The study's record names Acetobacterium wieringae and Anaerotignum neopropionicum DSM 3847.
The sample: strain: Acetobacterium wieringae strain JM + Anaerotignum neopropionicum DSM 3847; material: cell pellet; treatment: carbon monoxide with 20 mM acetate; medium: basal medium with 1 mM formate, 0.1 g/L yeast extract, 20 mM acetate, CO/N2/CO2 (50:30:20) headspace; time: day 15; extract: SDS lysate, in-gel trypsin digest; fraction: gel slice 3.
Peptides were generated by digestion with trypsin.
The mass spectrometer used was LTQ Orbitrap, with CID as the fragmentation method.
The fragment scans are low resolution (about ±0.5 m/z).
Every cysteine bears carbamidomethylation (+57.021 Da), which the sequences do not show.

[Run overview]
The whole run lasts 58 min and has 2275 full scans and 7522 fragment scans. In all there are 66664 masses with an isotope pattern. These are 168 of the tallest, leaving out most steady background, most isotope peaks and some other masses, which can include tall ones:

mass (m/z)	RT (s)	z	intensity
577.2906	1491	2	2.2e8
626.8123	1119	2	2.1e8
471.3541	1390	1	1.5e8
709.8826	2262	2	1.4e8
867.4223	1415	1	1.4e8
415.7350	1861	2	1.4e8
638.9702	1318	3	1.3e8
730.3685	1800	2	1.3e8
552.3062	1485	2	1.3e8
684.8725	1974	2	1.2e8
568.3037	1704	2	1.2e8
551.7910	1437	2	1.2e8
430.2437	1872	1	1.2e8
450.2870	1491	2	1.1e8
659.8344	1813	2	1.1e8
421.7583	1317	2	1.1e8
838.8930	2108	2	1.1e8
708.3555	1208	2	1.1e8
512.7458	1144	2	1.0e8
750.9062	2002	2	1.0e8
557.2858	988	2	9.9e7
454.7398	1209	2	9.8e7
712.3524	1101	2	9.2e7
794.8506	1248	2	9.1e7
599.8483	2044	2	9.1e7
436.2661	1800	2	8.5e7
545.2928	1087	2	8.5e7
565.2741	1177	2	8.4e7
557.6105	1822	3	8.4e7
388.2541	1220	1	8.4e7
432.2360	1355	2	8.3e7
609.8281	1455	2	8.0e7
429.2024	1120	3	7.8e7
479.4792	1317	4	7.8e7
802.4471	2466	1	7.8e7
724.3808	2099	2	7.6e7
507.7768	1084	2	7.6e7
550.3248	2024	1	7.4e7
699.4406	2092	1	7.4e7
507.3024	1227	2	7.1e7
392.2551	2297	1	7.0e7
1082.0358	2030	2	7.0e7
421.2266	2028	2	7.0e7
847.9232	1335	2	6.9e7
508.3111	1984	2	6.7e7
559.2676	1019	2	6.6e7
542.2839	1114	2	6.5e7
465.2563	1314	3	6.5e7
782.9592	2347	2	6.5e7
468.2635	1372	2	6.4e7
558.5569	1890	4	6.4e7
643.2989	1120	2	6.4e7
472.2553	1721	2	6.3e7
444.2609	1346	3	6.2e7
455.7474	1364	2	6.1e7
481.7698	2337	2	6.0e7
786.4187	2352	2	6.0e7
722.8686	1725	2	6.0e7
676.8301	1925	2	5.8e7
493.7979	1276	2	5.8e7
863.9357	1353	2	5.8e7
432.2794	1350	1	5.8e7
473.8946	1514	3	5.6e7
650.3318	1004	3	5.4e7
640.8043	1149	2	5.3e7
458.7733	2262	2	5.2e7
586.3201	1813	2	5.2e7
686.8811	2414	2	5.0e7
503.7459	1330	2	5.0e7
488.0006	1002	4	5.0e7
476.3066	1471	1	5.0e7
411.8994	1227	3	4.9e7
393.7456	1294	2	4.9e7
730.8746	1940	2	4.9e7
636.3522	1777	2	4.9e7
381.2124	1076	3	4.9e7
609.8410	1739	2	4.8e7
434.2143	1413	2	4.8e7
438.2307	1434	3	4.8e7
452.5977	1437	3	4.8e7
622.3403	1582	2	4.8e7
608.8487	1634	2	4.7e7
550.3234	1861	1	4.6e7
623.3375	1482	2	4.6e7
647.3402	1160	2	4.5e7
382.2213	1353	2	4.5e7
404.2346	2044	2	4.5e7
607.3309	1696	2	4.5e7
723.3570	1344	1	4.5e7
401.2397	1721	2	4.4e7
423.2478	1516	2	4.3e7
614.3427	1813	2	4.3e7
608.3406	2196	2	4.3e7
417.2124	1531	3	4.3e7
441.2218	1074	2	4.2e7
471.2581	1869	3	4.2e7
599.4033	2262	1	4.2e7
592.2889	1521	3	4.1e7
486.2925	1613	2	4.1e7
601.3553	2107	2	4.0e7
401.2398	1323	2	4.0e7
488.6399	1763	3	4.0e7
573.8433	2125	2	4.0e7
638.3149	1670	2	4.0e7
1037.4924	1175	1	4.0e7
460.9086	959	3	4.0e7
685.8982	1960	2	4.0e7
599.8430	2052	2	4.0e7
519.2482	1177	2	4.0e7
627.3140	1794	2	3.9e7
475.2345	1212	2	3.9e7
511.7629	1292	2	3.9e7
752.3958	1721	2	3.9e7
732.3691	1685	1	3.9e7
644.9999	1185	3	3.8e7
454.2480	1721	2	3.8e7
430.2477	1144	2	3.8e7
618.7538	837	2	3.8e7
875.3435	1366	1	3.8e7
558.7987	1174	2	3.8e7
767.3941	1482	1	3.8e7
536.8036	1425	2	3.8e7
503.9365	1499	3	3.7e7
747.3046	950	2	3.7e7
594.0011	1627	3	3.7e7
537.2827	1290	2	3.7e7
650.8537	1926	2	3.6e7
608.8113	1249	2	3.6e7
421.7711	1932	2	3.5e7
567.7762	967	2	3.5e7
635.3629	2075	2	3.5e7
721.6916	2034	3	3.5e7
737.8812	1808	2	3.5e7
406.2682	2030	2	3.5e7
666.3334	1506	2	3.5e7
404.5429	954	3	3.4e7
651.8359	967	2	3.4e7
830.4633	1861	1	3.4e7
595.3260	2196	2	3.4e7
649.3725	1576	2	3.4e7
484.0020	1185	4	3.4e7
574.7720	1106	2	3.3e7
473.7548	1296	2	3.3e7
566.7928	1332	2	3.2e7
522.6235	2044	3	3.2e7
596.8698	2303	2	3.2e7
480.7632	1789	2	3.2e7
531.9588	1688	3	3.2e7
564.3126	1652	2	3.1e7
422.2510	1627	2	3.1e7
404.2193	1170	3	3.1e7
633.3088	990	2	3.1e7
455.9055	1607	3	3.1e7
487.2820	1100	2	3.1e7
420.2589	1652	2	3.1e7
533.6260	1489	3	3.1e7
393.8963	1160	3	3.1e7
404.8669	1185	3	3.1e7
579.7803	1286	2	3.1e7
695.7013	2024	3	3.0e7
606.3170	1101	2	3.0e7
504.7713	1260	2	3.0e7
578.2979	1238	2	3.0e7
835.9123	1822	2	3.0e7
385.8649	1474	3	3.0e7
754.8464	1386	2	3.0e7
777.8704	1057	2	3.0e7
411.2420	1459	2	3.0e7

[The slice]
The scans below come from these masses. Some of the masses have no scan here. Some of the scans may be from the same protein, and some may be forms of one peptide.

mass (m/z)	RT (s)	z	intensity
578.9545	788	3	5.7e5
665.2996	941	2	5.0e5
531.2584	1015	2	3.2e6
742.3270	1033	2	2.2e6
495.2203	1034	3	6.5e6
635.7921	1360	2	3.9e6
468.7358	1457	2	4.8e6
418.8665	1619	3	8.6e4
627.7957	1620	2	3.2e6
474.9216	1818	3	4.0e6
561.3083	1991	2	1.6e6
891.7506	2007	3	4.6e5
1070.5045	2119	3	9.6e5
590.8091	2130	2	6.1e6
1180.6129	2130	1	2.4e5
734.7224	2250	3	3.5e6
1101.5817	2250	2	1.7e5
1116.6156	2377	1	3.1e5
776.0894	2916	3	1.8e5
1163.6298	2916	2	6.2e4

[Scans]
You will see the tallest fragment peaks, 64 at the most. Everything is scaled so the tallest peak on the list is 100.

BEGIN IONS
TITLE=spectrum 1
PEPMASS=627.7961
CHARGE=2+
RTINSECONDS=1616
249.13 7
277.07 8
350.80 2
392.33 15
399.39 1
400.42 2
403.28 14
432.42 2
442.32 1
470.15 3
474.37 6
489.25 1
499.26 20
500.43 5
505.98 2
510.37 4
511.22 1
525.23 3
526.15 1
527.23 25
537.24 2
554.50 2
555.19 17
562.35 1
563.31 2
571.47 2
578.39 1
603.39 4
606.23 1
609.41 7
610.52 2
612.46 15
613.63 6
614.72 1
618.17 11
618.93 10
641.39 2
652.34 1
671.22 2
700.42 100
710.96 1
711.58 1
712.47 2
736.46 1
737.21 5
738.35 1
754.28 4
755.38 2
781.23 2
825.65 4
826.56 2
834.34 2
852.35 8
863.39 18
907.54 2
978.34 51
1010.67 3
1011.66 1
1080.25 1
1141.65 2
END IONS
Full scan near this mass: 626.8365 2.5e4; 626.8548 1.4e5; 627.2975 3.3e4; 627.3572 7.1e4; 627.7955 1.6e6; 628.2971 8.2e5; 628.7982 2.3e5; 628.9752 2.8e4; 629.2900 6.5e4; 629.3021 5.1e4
Top hit: LYDYPEAPMR (0.99)
Annotation: 403.28 [y_3 +PMR], 474.37 [y_4 +A], 603.39 [y_5 +E], 700.42 [y_6 +P], 350.80 [y_6 2+], 863.39 [y_7 +Y], 978.34 [y_8 +D], 277.07 [b_2 +LY], 392.33 [b_3 +D], 555.19 [b_4 +Y], 781.23 [b_6 +PE], 852.35 [b_7 +A], 249.13 [a_2], 527.23 [a_4]

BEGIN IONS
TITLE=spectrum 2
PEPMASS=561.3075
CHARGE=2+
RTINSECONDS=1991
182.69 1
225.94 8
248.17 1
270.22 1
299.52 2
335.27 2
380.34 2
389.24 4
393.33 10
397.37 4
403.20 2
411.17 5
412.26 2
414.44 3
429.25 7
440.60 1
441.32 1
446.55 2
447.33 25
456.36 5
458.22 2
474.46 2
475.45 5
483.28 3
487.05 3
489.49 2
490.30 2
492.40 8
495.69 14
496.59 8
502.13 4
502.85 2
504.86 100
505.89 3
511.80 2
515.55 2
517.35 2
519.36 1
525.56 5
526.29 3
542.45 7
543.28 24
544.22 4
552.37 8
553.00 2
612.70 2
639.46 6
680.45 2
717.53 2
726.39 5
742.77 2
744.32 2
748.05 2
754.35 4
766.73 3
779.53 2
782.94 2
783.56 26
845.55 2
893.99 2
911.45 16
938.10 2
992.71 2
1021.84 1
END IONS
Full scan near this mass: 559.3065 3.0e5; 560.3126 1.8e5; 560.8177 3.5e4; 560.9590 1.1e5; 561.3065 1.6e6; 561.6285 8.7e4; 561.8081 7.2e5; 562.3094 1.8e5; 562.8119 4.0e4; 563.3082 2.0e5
Top hit: IPQGSFVAFR (0.99)
Annotation: 393.33 [y_3 +AFR], 492.40 [y_4 +V], 639.46 [y_5 +F], 726.39 [y_6 +S], 783.56 [y_7 +G], 911.45 [y_8 +Q], 456.36 [y_8 2+], 504.86 [y_9 2+ +P], 483.28 [b_5], 475.45 [y_4-NH3], 447.33 [y_8-H2O 2+], 552.37 [parent-H2O 2+]

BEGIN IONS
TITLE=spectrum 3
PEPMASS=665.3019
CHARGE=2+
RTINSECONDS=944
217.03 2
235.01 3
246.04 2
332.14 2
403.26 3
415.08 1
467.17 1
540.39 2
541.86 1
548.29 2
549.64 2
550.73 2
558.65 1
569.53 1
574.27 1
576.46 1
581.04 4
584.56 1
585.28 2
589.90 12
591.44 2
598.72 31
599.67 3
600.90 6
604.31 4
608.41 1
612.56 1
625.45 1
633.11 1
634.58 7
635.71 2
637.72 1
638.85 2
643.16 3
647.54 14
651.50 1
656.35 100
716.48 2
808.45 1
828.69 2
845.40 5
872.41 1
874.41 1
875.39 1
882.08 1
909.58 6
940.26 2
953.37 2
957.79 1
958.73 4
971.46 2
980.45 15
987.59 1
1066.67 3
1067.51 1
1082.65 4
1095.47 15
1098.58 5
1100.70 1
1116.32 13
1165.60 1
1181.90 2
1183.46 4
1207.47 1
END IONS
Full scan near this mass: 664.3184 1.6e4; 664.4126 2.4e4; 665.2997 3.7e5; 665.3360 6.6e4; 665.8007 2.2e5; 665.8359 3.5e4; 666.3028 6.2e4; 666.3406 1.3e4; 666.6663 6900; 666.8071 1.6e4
Top hit: NVGTIGHETADTD (0.99)
Annotation: 235.01 [y_2 +TD], 845.40 [y_8], 1116.32 [y_11 +GTI], 909.58 [b_9], 980.45 [b_10 +A], 1095.47 [b_11 +D], 548.29 [b_11 2+], 598.72 [b_12 2+ +T], 332.14 [y_3-H2O], 403.26 [y_4-H2O], 1098.58 [y_11-H2O], 589.90 [b_12-H2O 2+], 656.35 [parent-H2O 2+]

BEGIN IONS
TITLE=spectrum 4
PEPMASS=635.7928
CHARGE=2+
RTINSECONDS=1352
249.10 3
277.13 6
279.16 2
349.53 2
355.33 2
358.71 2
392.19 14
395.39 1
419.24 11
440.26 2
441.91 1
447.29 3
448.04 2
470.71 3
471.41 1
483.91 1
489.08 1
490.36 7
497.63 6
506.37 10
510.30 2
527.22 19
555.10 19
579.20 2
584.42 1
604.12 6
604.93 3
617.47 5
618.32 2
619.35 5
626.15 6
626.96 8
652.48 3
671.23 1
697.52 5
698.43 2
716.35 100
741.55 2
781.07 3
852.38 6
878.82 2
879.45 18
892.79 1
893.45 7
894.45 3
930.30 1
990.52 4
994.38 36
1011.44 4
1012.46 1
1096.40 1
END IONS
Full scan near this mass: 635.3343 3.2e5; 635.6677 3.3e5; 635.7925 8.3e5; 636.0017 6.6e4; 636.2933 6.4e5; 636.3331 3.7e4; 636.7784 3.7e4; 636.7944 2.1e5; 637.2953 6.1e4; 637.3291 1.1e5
Relative to scan 1, this peptide measures about 15.99 Da heavier. The peaks in common include that scan's b_2, b_3, b_4 and b_7. Shifted by that mass, divided by the ion's charge: that scan's y_3 to 419.24, y_4 to 490.36, y_5 to 619.35, y_6 to 716.35, y_6 2+ to 358.71.
Top hit: LYDYPEAPM(ox)R (0.99)
Annotation: 419.24 [y_3 +PM(ox)R], 490.36 [y_4 +A], 619.35 [y_5 +E], 716.35 [y_6 +P], 358.71 [y_6 2+], 879.45 [y_7 +Y], 440.26 [y_7 2+], 994.38 [y_8 +D], 497.63 [y_8 2+], 579.20 [y_9 2+ +Y], 277.13 [b_2 +LY], 392.19 [b_3 +D], 555.10 [b_4 +Y], 852.38 [b_7 +PEA], 249.10 [a_2], 527.22 [a_4], 626.96 [parent-H2O 2+]

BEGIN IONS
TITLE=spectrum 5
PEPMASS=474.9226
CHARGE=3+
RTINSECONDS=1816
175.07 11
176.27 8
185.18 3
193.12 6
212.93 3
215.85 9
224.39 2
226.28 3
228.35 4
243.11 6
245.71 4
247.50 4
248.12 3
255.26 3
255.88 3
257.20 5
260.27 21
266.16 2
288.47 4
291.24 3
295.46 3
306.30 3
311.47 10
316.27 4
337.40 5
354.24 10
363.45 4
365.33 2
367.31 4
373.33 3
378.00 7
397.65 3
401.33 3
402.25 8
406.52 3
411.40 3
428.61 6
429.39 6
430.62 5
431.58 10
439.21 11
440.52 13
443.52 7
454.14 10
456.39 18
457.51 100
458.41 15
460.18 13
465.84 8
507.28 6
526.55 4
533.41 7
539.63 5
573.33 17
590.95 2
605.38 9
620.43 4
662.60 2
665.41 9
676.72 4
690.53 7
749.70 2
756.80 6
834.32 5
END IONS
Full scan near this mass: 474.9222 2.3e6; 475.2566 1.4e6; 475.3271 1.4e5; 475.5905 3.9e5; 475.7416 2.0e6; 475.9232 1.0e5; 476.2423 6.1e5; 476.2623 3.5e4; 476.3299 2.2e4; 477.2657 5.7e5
Top hit: NKDYVLTVDDLK (0.60)
Annotation: 260.27 [y_2 +LK], 690.53 [y_6], 402.25 [y_7 2+ +L], 533.41 [y_9 2+ +YV], 590.95 [y_10 2+ +D], 620.43 [b_5], 573.33 [b_10-H2O 2+]

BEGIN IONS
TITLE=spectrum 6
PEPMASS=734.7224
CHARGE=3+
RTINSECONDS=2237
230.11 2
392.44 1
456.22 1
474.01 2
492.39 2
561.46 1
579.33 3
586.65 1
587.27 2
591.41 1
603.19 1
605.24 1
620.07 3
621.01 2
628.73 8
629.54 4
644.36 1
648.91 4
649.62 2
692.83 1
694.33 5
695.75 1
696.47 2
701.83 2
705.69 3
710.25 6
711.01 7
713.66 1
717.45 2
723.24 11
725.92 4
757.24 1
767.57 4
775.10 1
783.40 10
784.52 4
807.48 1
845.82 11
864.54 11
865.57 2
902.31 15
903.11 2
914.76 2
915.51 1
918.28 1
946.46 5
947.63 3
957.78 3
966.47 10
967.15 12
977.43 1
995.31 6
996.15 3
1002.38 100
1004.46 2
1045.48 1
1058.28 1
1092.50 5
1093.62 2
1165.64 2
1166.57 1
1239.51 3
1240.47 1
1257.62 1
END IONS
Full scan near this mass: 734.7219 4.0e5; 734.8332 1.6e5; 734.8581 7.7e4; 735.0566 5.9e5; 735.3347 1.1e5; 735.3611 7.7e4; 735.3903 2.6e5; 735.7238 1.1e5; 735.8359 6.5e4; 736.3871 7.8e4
Top hit: AQAEIRPDEM(ox)VYPLVVIDK (0.99)
Annotation: 783.40 [y_7], 946.46 [y_8 +Y], 767.57 [y_13 2+], 845.82 [y_14 2+ +R], 902.31 [y_15 2+ +I], 966.47 [y_16 2+ +E], 1002.38 [y_17 2+ +A], 579.33 [b_10 2+], 628.73 [b_11 2+ +V], 1239.51 [b_11-NH3], 864.54 [b_8-NH3 or b_15 2+], 784.52 [y_7 iso1], 947.63 [y_8 iso1], 1240.47 [b_11-NH3 iso1]

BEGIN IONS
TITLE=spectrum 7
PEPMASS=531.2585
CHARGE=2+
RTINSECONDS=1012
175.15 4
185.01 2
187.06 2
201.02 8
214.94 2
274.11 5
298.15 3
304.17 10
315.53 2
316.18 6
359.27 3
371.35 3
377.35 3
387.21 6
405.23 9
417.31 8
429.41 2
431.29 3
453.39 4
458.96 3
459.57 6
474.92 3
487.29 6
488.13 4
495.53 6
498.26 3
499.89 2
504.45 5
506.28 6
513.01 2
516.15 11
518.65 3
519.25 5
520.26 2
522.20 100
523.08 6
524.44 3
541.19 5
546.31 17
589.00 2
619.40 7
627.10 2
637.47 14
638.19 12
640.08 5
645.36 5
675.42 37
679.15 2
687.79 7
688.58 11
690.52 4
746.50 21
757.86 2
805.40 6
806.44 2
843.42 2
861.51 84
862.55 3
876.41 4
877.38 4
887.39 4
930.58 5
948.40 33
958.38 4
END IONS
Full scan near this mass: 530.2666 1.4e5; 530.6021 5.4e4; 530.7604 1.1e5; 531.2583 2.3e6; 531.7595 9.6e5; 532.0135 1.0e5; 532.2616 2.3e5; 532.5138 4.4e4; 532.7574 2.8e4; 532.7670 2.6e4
Top hit: ISDAEEIER (0.99)
Annotation: 175.15 [y_1 +R], 304.17 [y_2 +E], 417.31 [y_3 +I], 546.31 [y_4 +E], 675.42 [y_5 +E], 746.50 [y_6 +A], 861.51 [y_7 +D], 948.40 [y_8 +S], 201.02 [b_2 +IS], 316.18 [b_3 +D], 387.21 [b_4 +A], 516.15 [b_5 +E], 645.36 [b_6 +E], 887.39 [b_8 +IE], 843.42 [y_7-H2O], 930.58 [y_8-H2O], 298.15 [b_3-H2O], 498.26 [b_5-H2O], 522.20 [parent-H2O 2+], 862.55 [y_7 iso1]

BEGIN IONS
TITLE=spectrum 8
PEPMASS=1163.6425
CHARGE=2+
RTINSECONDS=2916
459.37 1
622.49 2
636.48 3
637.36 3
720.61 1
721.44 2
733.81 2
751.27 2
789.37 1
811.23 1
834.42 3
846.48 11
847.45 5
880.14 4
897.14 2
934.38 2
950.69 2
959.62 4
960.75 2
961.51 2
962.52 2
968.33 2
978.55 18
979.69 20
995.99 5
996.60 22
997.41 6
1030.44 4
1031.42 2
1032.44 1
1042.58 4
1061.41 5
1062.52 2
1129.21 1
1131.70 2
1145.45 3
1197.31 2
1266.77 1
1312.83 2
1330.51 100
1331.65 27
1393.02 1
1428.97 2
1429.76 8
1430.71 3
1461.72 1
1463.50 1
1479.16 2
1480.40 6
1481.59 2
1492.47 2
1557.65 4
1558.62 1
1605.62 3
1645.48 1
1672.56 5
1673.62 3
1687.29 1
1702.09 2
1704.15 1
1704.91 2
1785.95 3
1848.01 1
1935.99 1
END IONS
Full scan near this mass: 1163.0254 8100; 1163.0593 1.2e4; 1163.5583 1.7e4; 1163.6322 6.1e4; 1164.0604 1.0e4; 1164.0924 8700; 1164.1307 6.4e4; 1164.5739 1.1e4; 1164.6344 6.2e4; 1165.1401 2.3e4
Top hit: ELLANLDQVPATGAVIVCAFPK (0.90)
Annotation: 834.42 [y_7], 1061.41 [y_10 +GAV], 1330.51 [y_13 +PAT], 1429.76 [y_14 +V], 1557.65 [y_15 +Q], 1672.56 [y_16 +D], 1785.95 [y_17 +L], 1042.58 [y_20 2+ +LAN], 897.14 [b_8], 996.60 [b_9 +V], 1492.47 [b_15], 1605.62 [b_16 +I], 1704.91 [b_17 +V], 1145.45 [y_11-NH3], 751.27 [b_7-H2O], 880.14 [b_8-NH3], 978.55 [b_9-H2O], 979.69 [b_9-NH3], 968.33 [a_9], 997.41 [b_9 iso1], 1062.52 [y_10 iso1], 1331.65 [y_13 iso1], 1430.71 [y_14 iso1], 1558.62 [y_15 iso1], 1673.62 [y_16 iso1]

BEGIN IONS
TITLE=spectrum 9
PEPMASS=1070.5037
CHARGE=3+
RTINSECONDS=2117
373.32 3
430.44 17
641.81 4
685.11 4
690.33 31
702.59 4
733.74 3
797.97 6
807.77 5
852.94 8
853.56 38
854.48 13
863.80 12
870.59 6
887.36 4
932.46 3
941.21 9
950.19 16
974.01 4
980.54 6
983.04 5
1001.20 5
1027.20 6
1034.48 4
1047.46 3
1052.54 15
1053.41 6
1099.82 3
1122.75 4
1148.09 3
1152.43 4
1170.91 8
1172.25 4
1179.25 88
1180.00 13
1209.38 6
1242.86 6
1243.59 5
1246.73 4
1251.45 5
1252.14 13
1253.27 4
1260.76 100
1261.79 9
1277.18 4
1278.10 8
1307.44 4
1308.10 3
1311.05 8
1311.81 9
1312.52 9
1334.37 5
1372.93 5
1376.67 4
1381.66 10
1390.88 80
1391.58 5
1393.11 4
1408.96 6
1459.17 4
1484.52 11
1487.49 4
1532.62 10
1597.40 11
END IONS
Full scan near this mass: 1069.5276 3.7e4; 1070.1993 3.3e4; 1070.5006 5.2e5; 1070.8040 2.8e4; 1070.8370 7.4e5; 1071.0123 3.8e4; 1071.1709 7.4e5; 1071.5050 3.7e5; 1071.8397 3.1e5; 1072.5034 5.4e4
Top hit: NVGTIGHETADTDPGFITSSENIYPYPGEK (0.90)
Annotation: 430.44 [y_4], 690.33 [y_6 +PY], 853.56 [y_7 +Y], 1484.52 [y_13], 950.19 [y_17 2+], 980.54 [b_10], 1311.81 [b_13 +DTD], 863.80 [b_17 2+], 1001.20 [b_20 2+ +TSS], 1122.75 [b_22 2+ +EN], 1179.25 [b_23 2+ +I], 1260.76 [b_24 2+ +Y], 1390.88 [b_26 2+ +PY], 1532.62 [b_29 2+ +PGE], 1391.58 [b_14-NH3], 797.97 [b_16-H2O 2+], 1170.91 [b_23-NH3 2+], 1381.66 [b_26-H2O 2+], 854.48 [y_7 iso1]

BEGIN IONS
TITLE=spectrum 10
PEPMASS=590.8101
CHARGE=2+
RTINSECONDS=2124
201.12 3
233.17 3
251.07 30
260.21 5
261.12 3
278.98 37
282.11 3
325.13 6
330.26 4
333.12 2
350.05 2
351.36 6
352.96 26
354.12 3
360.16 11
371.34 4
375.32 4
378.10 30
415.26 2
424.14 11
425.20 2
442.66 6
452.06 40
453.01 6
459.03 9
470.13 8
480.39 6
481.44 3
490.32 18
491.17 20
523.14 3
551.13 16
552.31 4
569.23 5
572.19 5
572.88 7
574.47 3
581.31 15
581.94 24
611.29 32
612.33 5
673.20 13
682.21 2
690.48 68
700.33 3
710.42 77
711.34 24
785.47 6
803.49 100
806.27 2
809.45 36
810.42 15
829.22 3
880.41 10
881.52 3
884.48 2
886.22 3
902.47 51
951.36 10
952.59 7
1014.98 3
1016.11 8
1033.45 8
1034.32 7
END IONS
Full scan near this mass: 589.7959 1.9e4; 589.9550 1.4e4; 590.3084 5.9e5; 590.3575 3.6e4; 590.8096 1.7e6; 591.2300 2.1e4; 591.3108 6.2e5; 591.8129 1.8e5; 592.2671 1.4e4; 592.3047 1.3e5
Top hit: DYVLTVDDLK (0.99)
Annotation: 260.21 [y_2 +LK], 375.32 [y_3 +D], 490.32 [y_4 +D], 690.48 [y_6 +TV], 803.49 [y_7 +L], 902.47 [y_8 +V], 452.06 [y_8 2+], 278.98 [b_2 +DY], 378.10 [b_3 +V], 491.17 [b_4 +L], 806.27 [b_7 +TVD], 572.19 [y_5-NH3], 785.47 [y_7-H2O], 884.48 [y_8-H2O], 360.16 [b_3-H2O], 251.07 [a_2], 350.05 [a_3], 673.20 [b_6-H2O or y_6-NH3], 581.94 [parent-H2O 2+]

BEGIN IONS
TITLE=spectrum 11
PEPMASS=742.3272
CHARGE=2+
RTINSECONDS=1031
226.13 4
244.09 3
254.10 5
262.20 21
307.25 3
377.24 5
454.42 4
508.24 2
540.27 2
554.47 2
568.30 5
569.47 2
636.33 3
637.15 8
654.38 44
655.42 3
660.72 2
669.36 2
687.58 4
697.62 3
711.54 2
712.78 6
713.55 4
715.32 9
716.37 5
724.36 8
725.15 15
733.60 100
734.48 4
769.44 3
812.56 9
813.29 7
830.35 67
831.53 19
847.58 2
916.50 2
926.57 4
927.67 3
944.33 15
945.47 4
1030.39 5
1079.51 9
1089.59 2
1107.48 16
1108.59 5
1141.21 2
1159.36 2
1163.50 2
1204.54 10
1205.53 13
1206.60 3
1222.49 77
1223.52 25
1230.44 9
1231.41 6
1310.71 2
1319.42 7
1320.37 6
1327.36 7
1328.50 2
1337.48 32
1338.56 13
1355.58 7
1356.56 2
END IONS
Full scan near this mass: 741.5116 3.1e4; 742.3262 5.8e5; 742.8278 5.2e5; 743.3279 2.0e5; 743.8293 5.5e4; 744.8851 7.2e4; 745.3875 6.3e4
Top hit: RPAENFDNYDDK (0.99)
Annotation: 262.20 [y_2 +DK], 377.24 [y_3 +D], 654.38 [y_5 +NY], 1030.39 [y_8 +NFD], 1230.44 [y_10 +AE], 254.10 [b_2 +RP], 568.30 [b_5 +AEN], 715.32 [b_6 +F], 830.35 [b_7 +D], 944.33 [b_8 +N], 1107.48 [b_9 +Y], 1222.49 [b_10 +D], 1337.48 [b_11 +D], 244.09 [y_2-H2O], 636.33 [y_5-H2O], 637.15 [y_5-NH3], 307.25 [b_3-H2O], 813.29 [b_7-NH3], 1204.54 [b_10-H2O], 1205.53 [b_10-NH3], 1319.42 [b_11-H2O], 226.13 [a_2], 1079.51 [a_9], 733.60 [parent-H2O 2+], 569.47 [b_5 iso1], 655.42 [y_5 iso1], 716.37 [b_6 iso1], 831.53 [b_7 iso1], 945.47 [b_8 iso1], 1108.59 [b_9 iso1], 1206.60 [b_10-NH3 iso1], 1223.52 [b_10 iso1], 1231.41 [y_10 iso1], 1320.37 [b_11-H2O iso1], 1338.56 [b_11 iso1]

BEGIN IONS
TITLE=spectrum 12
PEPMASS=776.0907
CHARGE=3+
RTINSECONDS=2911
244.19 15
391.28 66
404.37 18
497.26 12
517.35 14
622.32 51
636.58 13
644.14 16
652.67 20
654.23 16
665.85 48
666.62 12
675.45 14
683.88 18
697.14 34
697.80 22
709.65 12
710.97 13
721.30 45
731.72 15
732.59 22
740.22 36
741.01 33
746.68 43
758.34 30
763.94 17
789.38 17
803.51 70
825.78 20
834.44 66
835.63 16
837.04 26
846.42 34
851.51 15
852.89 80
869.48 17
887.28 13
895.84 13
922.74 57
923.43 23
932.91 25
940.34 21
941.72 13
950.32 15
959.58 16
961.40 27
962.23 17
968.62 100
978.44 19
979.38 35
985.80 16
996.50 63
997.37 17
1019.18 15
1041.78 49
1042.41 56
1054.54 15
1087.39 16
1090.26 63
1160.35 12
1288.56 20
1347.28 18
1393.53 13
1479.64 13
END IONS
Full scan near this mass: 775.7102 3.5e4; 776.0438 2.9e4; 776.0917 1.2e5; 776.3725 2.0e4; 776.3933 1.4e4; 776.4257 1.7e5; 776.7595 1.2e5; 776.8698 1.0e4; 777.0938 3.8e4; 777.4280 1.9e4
Top hit: ELLANLDQVPATGAVIVCAFPK (0.99)
Annotation: 244.19 [y_2 +PK], 391.28 [y_3 +F], 622.32 [y_5 +CA], 721.30 [y_6 +V], 834.44 [y_7 +I], 665.85 [y_13 2+], 837.04 [y_16 2+ +DQV], 950.32 [y_18 2+ +NL], 654.23 [b_6], 996.50 [b_9 +DQV], 697.14 [b_14 2+], 746.68 [b_15 2+ +V], 803.51 [b_16 2+ +I], 852.89 [b_17 2+ +V], 932.91 [b_18 2+ +C], 968.62 [b_19 2+ +A], 941.72 [y_18-H2O 2+], 978.44 [b_9-H2O], 959.58 [b_19-H2O 2+], 869.48 [a_8], 1042.41 [y_20 2+ or b_20 2+], 1090.26 [y_21-H2O 2+ or b_21 2+], 835.63 [y_7 iso1], 997.37 [b_9 iso1]

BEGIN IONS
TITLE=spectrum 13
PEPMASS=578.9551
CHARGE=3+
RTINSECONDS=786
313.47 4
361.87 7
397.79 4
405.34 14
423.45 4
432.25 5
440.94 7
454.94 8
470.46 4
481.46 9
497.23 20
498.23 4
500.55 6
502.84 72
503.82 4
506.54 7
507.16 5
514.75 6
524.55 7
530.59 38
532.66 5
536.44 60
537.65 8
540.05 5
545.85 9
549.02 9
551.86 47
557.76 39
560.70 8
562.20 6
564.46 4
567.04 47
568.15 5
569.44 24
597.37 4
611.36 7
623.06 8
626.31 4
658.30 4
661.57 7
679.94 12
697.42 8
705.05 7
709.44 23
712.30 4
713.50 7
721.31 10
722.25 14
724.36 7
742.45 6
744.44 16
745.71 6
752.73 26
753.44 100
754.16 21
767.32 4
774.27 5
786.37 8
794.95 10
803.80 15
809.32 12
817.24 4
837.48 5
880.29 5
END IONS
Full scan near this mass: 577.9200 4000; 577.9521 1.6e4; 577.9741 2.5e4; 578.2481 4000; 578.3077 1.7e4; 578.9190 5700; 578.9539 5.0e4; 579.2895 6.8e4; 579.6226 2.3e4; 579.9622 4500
Top hit: unidentified

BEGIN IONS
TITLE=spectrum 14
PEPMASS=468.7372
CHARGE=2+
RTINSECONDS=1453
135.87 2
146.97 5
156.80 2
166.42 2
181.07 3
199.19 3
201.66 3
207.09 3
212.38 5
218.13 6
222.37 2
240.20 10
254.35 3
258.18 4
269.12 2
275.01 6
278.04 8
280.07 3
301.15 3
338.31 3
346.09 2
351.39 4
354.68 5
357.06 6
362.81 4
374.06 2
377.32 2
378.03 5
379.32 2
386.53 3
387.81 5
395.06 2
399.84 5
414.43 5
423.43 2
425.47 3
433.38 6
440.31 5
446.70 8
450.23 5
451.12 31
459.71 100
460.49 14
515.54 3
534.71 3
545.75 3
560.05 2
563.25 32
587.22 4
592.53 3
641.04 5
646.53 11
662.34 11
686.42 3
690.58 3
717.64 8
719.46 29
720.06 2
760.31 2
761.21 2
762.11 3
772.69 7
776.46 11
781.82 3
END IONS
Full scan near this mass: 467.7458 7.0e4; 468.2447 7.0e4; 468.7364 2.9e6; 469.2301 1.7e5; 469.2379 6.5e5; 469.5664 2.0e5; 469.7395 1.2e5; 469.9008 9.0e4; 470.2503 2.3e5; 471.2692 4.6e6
Top hit: SGICMLGAK (0.50)
Annotation: 146.97 [y_1 +K], 218.13 [y_2 +A], 275.01 [y_3 +G], 662.34 [b_6], 719.46 [b_7 +G], 240.20 [b_3-H2O], 459.71 [parent-H2O 2+]

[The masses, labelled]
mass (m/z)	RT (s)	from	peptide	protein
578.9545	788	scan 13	unknown	-
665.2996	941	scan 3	NVGTIGHETADTD	Kynurenine formamidase (A0A136WCL2)
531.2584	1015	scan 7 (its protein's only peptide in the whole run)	ISDAEEIER	folP (rests on one peptide)
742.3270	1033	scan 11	RPAENFDNYDDK	Kynurenine formamidase (A0A136WCL2)
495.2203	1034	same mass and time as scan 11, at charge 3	RPAENFDNYDDK	Kynurenine formamidase (A0A136WCL2)
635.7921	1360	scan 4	LYDYPEAPM(ox)R	Kynurenine formamidase (A0A136WCL2)
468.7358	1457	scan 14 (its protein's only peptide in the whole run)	SGICMLGAK (uncertain)	Acetyltransferase (GNAT) family protein (A0A136WC80), if the peptide is right (rests on one peptide)
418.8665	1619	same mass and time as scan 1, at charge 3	LYDYPEAPMR	Kynurenine formamidase (A0A136WCL2)
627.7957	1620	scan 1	LYDYPEAPMR	Kynurenine formamidase (A0A136WCL2)
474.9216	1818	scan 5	NKDYVLTVDDLK (uncertain)	Kynurenine formamidase (A0A136WCL2), if the peptide is right
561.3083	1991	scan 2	IPQGSFVAFR	Kynurenine formamidase (A0A136WCL2)
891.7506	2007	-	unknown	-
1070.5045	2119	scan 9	NVGTIGHETADTDPGFITSSENIYPYPGEK	Kynurenine formamidase (A0A136WCL2)
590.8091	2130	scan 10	DYVLTVDDLK	Kynurenine formamidase (A0A136WCL2)
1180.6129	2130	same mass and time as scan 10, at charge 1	DYVLTVDDLK	Kynurenine formamidase (A0A136WCL2)
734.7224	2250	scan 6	AQAEIRPDEM(ox)VYPLVVIDK	Kynurenine formamidase (A0A136WCL2)
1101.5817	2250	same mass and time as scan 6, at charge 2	AQAEIRPDEM(ox)VYPLVVIDK	Kynurenine formamidase (A0A136WCL2)
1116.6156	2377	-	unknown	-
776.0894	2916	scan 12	ELLANLDQVPATGAVIVCAFPK	Kynurenine formamidase (A0A136WCL2)
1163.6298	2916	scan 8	ELLANLDQVPATGAVIVCAFPK	Kynurenine formamidase (A0A136WCL2)

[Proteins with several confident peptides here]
- Scans 1, 2, 3, 4, 6, 8, 9, 10, 11 and 12: 8 peptides of Kynurenine formamidase (kynB_2, A0A136WCL2, Anaerotignum neopropionicum). These scans cover residues 45-54, 80-98, 107-116, 125-134, 140-151, 172-201 and 212-233 of its 250 residues. Scan 5 may belong here too.